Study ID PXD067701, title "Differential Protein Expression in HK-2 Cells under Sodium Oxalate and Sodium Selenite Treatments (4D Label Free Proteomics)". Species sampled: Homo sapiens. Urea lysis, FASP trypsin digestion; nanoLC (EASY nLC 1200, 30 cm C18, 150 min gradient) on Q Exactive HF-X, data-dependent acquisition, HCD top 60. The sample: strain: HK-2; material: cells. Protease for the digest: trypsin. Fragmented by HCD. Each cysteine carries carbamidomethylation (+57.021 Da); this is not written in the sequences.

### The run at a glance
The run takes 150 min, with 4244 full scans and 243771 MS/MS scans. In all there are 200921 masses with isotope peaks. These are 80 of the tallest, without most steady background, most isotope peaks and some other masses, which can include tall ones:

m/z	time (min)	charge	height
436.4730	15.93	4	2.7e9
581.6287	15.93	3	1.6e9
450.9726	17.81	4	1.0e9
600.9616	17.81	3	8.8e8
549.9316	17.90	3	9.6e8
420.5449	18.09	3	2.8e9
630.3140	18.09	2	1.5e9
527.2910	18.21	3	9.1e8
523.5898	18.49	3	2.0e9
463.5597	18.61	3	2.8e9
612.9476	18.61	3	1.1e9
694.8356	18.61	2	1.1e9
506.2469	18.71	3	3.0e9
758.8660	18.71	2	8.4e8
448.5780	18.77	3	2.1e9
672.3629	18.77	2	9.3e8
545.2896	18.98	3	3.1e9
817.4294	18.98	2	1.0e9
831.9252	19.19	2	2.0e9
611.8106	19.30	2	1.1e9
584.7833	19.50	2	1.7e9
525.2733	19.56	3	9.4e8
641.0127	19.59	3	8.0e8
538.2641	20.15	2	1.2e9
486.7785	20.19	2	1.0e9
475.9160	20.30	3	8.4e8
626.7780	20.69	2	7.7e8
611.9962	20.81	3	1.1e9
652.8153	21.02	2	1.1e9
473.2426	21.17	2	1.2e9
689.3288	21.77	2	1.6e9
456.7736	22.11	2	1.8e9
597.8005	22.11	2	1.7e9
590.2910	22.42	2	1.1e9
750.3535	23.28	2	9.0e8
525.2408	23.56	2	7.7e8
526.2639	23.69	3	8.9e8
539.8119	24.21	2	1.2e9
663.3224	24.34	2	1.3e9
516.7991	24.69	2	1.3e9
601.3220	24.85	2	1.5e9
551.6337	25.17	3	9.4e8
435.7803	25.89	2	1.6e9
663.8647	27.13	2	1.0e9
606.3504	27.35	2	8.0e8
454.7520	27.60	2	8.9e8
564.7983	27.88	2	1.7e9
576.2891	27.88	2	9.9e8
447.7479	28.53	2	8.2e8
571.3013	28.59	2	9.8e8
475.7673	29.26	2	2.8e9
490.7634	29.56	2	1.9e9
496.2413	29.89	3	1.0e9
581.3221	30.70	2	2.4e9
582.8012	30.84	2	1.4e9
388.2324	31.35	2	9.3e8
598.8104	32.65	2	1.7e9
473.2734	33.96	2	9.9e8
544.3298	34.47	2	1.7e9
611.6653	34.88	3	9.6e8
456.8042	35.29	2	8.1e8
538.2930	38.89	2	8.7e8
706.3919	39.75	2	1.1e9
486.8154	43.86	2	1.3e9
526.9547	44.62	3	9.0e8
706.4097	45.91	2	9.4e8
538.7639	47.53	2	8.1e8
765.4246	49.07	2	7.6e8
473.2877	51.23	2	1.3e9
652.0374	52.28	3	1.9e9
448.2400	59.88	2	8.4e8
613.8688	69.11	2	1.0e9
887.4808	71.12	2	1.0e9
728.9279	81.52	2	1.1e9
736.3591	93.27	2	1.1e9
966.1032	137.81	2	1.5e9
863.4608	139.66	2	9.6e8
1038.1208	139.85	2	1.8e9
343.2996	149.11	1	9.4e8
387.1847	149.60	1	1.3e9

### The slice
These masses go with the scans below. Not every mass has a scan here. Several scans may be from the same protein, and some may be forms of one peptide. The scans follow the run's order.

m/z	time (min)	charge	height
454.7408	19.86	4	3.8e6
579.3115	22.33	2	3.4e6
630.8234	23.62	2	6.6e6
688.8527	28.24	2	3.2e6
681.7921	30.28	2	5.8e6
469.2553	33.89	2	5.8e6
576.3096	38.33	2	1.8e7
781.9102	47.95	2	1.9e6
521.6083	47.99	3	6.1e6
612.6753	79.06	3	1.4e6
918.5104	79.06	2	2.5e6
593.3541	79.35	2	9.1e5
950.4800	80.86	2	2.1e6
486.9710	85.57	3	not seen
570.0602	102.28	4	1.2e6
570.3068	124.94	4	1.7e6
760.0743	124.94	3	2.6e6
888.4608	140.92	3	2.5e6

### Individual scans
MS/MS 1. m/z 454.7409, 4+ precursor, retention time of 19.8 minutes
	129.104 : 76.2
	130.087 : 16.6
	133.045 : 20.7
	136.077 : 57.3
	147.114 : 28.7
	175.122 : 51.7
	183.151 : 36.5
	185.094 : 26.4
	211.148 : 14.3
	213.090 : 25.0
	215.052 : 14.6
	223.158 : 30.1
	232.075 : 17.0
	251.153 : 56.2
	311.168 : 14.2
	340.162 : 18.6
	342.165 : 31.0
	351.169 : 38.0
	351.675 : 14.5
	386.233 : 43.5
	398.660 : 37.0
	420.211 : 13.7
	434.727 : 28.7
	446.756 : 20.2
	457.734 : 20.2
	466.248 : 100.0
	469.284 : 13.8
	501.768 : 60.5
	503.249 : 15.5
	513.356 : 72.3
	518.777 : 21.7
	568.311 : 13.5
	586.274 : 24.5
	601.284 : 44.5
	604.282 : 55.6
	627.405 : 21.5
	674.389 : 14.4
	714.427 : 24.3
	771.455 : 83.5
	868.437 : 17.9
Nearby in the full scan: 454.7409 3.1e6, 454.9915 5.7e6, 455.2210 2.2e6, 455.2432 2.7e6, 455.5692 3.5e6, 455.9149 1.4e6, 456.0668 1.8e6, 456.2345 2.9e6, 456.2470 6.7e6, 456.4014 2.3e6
Sequence: TTHYTPLACGSNPLKR, 99%
Protein: H/ACA ribonucleoprotein complex subunit DKC1 (DKC1, O60832)
Ion assignments:
133.045  Imm-C(cam)
136.077  Imm-Y
175.122  y1
183.151  int. PL-CO
185.094  b2-H2O
211.148  int. PL
311.168  y8+++
340.162  b3
342.165  b6-H2O++
351.169  b6++
386.233  y7++
457.734  y8-NH3++
466.248  y8++
501.768  y9++
513.356  y4
586.274  b11-H2O++
604.282  b5
627.405  y5
714.427  y6
771.455  y7

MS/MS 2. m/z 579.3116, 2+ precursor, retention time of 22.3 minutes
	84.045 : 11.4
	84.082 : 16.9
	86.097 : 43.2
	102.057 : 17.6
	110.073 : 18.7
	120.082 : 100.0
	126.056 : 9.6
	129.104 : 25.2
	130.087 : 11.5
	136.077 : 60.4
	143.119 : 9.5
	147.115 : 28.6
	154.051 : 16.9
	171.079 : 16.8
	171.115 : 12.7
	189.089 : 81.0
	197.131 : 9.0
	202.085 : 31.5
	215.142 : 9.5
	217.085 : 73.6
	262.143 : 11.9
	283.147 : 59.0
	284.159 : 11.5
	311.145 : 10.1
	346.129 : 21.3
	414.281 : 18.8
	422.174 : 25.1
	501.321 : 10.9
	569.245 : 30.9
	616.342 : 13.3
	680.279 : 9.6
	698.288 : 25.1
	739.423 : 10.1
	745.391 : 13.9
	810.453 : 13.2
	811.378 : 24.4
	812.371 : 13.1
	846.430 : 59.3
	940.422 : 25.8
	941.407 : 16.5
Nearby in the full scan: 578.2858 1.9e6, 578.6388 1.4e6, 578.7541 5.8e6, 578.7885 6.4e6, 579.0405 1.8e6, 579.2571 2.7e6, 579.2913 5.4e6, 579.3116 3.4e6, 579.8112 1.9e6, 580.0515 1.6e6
Sequence: TPLACGSNPLK, 25%
Protein: H/ACA ribonucleoprotein complex subunit DKC1 (DKC1, O60832), if the peptide is right
Ion assignments:
84.082  Imm-K-NH3
86.097  Imm-L/I
129.104  y1-H2O
130.087  y1-NH3
147.115  y1
171.115  a2
846.430  y8

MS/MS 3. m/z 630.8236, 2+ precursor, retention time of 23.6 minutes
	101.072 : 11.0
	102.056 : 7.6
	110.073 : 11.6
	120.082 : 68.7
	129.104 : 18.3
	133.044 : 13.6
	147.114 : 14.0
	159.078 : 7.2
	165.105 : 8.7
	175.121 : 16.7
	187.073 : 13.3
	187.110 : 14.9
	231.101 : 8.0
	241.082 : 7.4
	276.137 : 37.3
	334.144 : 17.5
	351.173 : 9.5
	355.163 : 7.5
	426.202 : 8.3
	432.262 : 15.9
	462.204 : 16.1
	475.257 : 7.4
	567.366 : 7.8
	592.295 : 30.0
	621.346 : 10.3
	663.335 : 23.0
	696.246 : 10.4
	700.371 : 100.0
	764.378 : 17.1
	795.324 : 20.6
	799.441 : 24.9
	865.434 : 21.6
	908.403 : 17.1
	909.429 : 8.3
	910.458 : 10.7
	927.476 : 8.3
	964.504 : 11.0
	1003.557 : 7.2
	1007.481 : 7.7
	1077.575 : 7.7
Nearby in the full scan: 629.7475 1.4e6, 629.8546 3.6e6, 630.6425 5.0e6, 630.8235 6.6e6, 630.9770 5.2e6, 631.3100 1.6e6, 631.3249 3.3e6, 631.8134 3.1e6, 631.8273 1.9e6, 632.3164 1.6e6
Sequence: DAFQVPQEAQK, 99%
Protein: Utrophin (UTRN, P46939)
Ion assignments:
101.072  Imm-Q
102.056  Imm-E
120.082  Imm-F
129.104  y1-H2O
147.114  y1
159.078  a2
187.073  b2
276.137  int. FQ
334.144  b3
355.163  int. PQE
426.202  int. PQEA
462.204  b4
475.257  y4
700.371  y6
799.441  y7

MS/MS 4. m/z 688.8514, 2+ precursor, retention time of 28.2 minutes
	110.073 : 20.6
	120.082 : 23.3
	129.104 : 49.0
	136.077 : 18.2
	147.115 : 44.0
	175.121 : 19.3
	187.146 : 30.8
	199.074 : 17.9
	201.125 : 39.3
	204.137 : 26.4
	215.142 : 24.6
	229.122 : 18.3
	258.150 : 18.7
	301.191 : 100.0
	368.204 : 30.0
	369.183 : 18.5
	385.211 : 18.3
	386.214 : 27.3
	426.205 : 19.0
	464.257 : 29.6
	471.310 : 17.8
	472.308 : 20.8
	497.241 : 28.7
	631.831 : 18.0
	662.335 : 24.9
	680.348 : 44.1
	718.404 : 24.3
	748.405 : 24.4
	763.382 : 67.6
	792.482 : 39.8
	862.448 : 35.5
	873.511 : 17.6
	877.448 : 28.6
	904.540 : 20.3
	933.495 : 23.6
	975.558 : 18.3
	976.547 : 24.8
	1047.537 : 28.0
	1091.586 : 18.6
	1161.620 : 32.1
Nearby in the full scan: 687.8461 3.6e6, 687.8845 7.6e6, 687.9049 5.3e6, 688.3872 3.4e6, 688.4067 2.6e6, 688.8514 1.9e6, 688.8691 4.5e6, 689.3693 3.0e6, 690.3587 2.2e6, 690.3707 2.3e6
Sequence: ESLNAVTSNWQK, 99%
Protein: Utrophin (UTRN, P46939)
Ion assignments:
129.104  y1-H2O
147.115  y1
199.074  b2-H2O
258.150  y2-NH3
426.205  b4-H2O
497.241  b5-H2O
662.335  y5
680.348  prec-NH3++
763.382  y6
862.448  y7
933.495  y8
1047.537  y9

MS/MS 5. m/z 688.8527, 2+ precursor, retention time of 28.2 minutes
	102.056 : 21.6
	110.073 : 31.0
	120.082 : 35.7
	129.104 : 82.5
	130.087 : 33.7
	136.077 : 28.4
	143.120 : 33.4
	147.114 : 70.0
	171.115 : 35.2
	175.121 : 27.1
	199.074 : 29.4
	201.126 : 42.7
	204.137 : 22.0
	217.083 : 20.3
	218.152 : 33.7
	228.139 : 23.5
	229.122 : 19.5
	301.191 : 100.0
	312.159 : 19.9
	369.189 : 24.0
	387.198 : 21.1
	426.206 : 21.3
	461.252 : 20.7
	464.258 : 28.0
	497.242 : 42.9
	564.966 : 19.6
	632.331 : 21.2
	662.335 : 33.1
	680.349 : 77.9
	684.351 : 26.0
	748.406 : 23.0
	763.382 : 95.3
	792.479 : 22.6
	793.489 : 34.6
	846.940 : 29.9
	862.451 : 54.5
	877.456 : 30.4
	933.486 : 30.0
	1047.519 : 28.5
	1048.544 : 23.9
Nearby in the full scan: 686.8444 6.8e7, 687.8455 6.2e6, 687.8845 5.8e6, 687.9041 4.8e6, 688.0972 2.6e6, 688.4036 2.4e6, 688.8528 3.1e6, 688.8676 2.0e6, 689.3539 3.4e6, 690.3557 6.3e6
The same precursor as scan 4 and at about the same time. The peaks in common include scan 4's y1, y5, y6, y7, y8 and y9.
Sequence: ESLNAVTSNWQK, 99%
Protein: Utrophin (UTRN, P46939)
Ion assignments:
102.056  a1
129.104  y1-H2O
130.087  y1-NH3
147.114  y1
199.074  b2-H2O
217.083  b2
312.159  b3-H2O
426.206  b4-H2O
461.252  y3
497.242  b5-H2O
662.335  y5
680.349  prec-NH3++
763.382  y6
862.451  y7
933.486  y8
1047.519  y9

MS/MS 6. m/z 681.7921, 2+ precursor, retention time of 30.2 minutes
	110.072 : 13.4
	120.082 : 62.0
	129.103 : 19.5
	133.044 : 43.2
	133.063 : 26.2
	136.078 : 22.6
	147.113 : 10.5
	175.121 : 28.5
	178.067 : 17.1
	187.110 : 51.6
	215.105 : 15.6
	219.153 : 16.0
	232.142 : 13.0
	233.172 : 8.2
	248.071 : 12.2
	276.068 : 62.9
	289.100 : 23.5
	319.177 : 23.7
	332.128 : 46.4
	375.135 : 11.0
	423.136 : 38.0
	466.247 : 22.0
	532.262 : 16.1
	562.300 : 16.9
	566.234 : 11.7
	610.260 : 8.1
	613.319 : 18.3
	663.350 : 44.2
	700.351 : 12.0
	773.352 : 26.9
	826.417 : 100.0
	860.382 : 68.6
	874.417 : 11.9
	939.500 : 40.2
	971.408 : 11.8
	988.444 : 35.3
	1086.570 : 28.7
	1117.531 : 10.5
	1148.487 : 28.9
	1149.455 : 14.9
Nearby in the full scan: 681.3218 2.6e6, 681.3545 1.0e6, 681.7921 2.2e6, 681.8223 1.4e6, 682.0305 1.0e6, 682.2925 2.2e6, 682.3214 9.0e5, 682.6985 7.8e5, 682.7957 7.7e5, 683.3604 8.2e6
Sequence: DVCQSCFFSGR, 99%
Protein: Utrophin (UTRN, P46939)
Ion assignments:
120.082  Imm-F
133.044  Imm-C(cam)
175.121  y1
187.110  a2
215.105  b2
232.142  y2
319.177  y3
375.135  b3
466.247  y4
566.234  y9-NH3++
613.319  y5
773.352  y6
860.382  y7
971.408  y8-NH3
988.444  y8
1148.487  y9

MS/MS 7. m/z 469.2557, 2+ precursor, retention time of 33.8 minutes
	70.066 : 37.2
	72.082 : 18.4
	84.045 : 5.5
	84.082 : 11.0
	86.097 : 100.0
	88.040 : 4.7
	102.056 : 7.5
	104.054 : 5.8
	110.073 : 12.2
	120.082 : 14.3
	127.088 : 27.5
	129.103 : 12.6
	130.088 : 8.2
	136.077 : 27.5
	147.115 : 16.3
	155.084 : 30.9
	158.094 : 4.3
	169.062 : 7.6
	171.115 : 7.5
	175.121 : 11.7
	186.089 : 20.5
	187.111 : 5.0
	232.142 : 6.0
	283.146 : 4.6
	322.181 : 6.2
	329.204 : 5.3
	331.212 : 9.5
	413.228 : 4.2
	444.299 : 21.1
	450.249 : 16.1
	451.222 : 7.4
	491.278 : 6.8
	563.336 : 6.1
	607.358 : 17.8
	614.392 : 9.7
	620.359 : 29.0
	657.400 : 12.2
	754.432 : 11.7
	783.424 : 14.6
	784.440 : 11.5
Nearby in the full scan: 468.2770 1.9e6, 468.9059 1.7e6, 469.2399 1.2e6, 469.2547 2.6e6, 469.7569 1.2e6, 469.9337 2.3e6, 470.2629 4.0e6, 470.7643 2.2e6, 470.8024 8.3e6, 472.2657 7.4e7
Sequence: GPYGIFAGR, 99%
Protein: Membrane-associated progesterone receptor component 2 (PGRMC2, O15173)
Ion assignments:
70.066  Imm-P
86.097  Imm-L/I
120.082  Imm-F
127.088  a2
136.077  Imm-Y
155.084  b2
158.094  y1-NH3
171.115  int. GI
175.121  y1
232.142  y2
450.249  y4
563.336  y5
620.359  y6
783.424  y7

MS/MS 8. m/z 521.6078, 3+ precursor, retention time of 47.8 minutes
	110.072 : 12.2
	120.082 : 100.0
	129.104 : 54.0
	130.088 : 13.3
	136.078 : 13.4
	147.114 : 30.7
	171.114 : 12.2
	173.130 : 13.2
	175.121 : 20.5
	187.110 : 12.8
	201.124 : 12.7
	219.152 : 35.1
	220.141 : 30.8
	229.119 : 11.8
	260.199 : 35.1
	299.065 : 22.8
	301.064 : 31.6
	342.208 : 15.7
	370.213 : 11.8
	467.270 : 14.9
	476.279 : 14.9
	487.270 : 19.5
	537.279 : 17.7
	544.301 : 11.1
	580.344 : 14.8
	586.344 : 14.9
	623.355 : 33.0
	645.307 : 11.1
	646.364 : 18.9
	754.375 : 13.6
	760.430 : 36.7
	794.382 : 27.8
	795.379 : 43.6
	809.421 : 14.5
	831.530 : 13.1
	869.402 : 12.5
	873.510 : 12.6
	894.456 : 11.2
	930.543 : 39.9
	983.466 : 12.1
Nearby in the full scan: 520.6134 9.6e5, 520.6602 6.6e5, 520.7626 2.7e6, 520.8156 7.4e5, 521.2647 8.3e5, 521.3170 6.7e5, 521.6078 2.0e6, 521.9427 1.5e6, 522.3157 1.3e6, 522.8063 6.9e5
Sequence: SGKPPINDMFTDLK, 99%
Protein: Utrophin (UTRN, P46939)
Ion assignments:
120.082  Imm-F
129.104  y1-H2O
130.088  y1-NH3
147.114  y1
260.199  y2
370.213  b4
467.270  b5
476.279  y4
580.344  b6
623.355  y5
754.375  y6
809.421  b8
869.402  y7
983.466  y8

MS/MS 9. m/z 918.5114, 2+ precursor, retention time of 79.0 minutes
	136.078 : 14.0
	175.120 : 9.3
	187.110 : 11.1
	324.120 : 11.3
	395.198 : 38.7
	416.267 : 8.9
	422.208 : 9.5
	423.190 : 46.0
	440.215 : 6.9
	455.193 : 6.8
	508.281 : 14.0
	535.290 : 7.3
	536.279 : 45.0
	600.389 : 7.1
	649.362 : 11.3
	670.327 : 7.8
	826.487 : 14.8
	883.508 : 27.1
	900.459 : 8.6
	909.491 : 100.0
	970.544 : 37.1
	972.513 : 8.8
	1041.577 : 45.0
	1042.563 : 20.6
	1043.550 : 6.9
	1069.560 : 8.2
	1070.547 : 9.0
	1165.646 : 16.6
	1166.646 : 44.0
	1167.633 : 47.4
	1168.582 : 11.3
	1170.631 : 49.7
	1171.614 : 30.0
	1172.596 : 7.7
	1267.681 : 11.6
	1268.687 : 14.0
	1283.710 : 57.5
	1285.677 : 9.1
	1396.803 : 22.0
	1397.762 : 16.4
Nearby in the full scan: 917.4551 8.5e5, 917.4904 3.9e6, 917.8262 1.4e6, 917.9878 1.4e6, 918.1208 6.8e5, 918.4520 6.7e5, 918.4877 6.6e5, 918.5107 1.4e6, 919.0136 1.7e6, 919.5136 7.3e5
Sequence: QPDVILEASGPEAIQIR, 99%
Protein: Utrophin (UTRN, P46939)
Ion assignments:
175.120  y1
324.120  b3-NH3
416.267  y3
422.208  b4-H2O
423.190  b4-NH3
440.215  b4
535.290  b5-H2O
536.279  b5-NH3
600.389  y5
649.362  b6-NH3
826.487  y7
883.508  y8
909.491  prec-H2O++
970.544  y9
1041.577  y10
1170.631  y11
1283.710  y12
1396.803  y13

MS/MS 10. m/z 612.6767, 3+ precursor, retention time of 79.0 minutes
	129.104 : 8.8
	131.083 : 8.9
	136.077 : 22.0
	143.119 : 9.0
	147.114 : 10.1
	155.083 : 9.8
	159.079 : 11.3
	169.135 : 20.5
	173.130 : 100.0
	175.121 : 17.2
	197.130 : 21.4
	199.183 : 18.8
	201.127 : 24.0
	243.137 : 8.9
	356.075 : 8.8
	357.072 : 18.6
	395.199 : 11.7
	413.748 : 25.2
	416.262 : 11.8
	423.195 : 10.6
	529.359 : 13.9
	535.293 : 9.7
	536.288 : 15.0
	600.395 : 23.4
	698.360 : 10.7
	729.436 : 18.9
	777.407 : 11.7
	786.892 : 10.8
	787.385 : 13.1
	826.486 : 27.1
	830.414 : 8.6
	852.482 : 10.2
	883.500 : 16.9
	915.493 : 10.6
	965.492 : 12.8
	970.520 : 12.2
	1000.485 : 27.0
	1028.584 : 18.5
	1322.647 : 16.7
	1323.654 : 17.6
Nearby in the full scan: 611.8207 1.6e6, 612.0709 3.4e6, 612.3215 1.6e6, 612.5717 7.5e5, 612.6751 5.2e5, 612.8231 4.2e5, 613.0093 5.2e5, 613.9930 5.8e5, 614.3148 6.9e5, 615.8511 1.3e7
The same neutral mass as scan 9, in a different charge state and at about the same time. Shared peaks include scan 9's y1, y3, y5, y7 and y8.
Sequence: QPDVILEASGPEAIQIR, 90%
Protein: Utrophin (UTRN, P46939)
Ion assignments:
175.121  y1
413.748  y7++
416.262  y3
423.195  b4-NH3
529.359  y4
535.293  b5-H2O
536.288  b5-NH3
600.395  y5
729.436  y6
777.407  b7-H2O
826.486  y7
883.500  y8
970.520  y9

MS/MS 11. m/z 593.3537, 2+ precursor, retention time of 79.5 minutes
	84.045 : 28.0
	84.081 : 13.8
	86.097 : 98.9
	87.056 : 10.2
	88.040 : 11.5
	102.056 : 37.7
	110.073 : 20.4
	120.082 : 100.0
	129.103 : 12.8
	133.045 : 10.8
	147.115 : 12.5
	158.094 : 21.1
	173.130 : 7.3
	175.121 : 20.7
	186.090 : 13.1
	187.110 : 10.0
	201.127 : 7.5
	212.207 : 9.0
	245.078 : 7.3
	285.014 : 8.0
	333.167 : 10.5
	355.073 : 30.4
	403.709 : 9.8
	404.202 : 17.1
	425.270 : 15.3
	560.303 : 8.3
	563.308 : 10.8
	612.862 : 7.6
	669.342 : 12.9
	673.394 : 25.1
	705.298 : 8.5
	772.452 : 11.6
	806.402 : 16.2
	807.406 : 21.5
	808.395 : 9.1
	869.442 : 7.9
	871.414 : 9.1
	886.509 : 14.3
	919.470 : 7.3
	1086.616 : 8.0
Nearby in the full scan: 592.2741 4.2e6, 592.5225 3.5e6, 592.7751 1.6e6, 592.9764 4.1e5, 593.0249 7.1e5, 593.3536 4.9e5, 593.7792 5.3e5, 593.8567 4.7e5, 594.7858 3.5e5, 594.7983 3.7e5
Sequence: VSLNVLNDLAK, 99%
Protein: Utrophin (UTRN, P46939)
Ion assignments:
84.081  Imm-K-NH3
86.097  Imm-L/I
87.056  Imm-N
88.040  Imm-D
129.103  y1-H2O
147.115  y1
187.110  b2
201.127  y2-NH3
560.303  y5
673.394  y6
772.452  y7
886.509  y8
1086.616  y10

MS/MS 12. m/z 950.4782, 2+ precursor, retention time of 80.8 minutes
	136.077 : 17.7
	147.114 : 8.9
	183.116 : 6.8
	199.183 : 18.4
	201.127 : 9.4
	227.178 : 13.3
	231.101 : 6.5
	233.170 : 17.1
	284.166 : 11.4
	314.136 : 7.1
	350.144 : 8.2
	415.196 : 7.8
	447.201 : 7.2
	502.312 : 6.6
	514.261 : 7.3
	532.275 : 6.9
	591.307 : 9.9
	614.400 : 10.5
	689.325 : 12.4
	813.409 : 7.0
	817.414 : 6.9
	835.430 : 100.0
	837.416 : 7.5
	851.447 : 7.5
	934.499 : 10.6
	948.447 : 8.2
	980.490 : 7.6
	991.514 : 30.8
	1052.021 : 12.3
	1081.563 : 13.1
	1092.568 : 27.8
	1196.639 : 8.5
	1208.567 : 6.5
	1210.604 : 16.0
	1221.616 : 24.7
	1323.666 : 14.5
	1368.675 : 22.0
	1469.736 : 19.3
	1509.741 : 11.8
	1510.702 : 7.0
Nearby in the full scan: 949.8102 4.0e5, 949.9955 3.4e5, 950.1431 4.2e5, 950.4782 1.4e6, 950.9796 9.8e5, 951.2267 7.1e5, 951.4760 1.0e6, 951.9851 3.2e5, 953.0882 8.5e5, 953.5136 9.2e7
Sequence: VTTETFETGVPFSDLEK, 99%
Protein: Utrophin (UTRN, P46939)
Ion assignments:
147.114  y1
183.116  b2-H2O
201.127  b2
231.101  int. TE
284.166  b3-H2O
514.261  b5-H2O
532.275  b5
591.307  y5
689.325  int. PFSDLE
817.414  y7-H2O
835.430  y7
934.499  y8
948.447  b9-H2O
991.514  y9
1092.568  y10
1221.616  y11
1368.675  y12
1469.736  y13

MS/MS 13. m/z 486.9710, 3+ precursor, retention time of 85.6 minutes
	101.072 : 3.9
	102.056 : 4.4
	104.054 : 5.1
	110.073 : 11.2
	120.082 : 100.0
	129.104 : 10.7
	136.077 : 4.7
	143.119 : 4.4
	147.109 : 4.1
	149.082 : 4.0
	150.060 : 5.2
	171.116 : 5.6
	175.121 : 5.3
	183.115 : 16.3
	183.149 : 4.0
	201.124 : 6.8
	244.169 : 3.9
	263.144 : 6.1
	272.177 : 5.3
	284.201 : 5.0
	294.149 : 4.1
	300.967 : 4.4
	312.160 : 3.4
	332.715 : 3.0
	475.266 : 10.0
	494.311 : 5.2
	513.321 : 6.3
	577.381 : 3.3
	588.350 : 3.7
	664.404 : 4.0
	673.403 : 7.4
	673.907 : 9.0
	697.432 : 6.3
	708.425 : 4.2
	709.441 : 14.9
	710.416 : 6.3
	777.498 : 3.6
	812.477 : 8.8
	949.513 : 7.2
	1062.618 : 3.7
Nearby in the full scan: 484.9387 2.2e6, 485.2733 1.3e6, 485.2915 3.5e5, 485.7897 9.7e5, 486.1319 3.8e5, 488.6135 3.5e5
Sequence: LGLLLHDAIQIPR, 99%
Protein: Utrophin (UTRN, P46939)
Ion assignments:
101.072  Imm-Q
110.073  Imm-H
143.119  a2
171.116  b2
175.121  y1
272.177  y2
284.201  b3
475.266  y8++
513.321  y4
588.350  y10++
664.404  y12-H2O++
673.403  y12++
673.907  y12++ isotope
697.432  y6
812.477  y7
949.513  y8
1062.618  y9

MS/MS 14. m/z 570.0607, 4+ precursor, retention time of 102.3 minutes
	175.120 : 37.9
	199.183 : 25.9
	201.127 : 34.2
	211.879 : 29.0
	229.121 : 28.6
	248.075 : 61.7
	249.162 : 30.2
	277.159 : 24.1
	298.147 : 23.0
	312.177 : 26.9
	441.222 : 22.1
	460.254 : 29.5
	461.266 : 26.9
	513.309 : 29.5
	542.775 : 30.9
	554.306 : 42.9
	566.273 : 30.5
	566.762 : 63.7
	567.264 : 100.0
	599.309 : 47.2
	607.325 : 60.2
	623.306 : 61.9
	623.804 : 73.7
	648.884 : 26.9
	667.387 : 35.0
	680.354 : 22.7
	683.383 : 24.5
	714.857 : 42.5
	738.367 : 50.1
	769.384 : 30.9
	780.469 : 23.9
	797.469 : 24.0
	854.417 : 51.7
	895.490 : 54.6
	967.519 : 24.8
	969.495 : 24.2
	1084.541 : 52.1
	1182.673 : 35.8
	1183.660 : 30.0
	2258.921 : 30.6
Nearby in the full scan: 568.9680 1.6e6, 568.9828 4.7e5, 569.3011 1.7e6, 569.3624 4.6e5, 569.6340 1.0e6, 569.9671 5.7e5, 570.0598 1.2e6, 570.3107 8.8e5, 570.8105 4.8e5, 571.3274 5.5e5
Sequence: NGWKPVGDLLIDSLQDHIEK, 90%
Protein: Utrophin (UTRN, P46939)
Ion assignments:
542.775  y9++
566.273  b5-NH3
599.309  y10++
623.306  y5-H2O
769.384  y6
854.417  b8
969.495  y8
1084.541  y9

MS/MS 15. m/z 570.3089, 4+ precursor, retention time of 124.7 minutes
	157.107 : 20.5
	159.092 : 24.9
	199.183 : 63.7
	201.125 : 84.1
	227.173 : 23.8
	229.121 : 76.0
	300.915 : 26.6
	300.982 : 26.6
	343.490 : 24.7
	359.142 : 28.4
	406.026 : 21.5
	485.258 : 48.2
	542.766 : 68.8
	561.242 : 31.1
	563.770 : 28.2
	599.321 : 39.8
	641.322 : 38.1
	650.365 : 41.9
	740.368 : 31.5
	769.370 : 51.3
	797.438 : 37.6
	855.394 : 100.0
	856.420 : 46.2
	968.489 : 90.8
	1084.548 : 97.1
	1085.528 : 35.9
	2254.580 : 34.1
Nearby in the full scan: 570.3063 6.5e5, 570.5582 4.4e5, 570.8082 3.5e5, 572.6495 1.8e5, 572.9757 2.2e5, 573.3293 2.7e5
Compared with scan 14, this peptide measures about 0.99 Da heavier. Shared peaks include scan 14's y6, y9, y9++ and y10++. Moved by the same mass: scan 14's b8 to 855.394.
Sequence: N(+0.98)GWKPVGDLLIDSLQDHIEK, 85%
Protein: Utrophin (UTRN, P46939)
Ion assignments:
159.092  Imm-W
201.125  int. SL
359.142  b3
485.258  y8++
542.766  y9++
599.321  y10++
641.322  y5
740.368  b7
769.370  y6
855.394  b8
968.489  b9
1084.548  y9

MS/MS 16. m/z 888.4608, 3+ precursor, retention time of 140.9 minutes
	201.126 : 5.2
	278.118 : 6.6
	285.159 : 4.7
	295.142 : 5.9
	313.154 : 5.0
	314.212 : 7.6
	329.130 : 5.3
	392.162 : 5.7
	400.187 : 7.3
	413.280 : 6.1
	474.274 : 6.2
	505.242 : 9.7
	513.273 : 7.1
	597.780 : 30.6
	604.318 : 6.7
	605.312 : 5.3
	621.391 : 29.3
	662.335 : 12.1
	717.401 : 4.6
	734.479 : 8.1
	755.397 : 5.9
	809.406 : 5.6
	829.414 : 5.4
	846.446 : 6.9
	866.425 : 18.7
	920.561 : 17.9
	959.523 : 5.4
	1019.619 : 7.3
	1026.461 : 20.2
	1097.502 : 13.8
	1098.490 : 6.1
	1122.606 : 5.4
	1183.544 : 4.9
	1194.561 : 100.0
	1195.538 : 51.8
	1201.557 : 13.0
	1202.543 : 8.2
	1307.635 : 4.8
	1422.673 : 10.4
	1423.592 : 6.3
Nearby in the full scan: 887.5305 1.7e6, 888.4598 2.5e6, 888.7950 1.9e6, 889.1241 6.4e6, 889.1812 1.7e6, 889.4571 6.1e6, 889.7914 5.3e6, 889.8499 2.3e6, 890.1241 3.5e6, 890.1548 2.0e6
Sequence: EFIDWMHLEPQSMVWLPVLHR, 90%
Protein: Utrophin (UTRN, P46939)
Ion assignments:
505.242  b4
621.391  y5
734.479  y6
920.561  y7
1019.619  y8
1183.544  b9-H2O
1201.557  b9

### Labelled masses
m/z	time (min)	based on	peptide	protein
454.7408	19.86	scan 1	TTHYTPLACGSNPLKR	DKC1
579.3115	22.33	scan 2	TPLACGSNPLK (only a guess)	DKC1, if the peptide is right
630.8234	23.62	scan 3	DAFQVPQEAQK	UTRN
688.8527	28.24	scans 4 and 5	ESLNAVTSNWQK	UTRN
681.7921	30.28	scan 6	DVCQSCFFSGR	UTRN
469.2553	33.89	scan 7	GPYGIFAGR	PGRMC2
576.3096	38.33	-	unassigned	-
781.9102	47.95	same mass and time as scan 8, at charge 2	SGKPPINDMFTDLK	UTRN
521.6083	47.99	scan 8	SGKPPINDMFTDLK	UTRN
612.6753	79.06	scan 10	QPDVILEASGPEAIQIR	UTRN
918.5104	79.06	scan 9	QPDVILEASGPEAIQIR	UTRN
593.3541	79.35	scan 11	VSLNVLNDLAK	UTRN
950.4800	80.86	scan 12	VTTETFETGVPFSDLEK	UTRN
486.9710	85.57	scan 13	LGLLLHDAIQIPR	UTRN
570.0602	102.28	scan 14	NGWKPVGDLLIDSLQDHIEK	UTRN
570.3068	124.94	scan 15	N(+0.98)GWKPVGDLLIDSLQDHIEK	UTRN
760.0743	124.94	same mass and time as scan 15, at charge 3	N(+0.98)GWKPVGDLLIDSLQDHIEK	UTRN
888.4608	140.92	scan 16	EFIDWMHLEPQSMVWLPVLHR	UTRN

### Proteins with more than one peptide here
- Scans 3, 4, 5, 6, 8, 9, 10, 11, 12, 13, 14, 15 and 16: 10 peptides of Utrophin (UTRN, P46939). These scans cover residues 48-61, 932-942, 1369-1379, 1761-1777, 1931-1947, 2673-2684, 2715-2734, 2991-3003, 3037-3057 and 3092-3102 of its 3433 residues.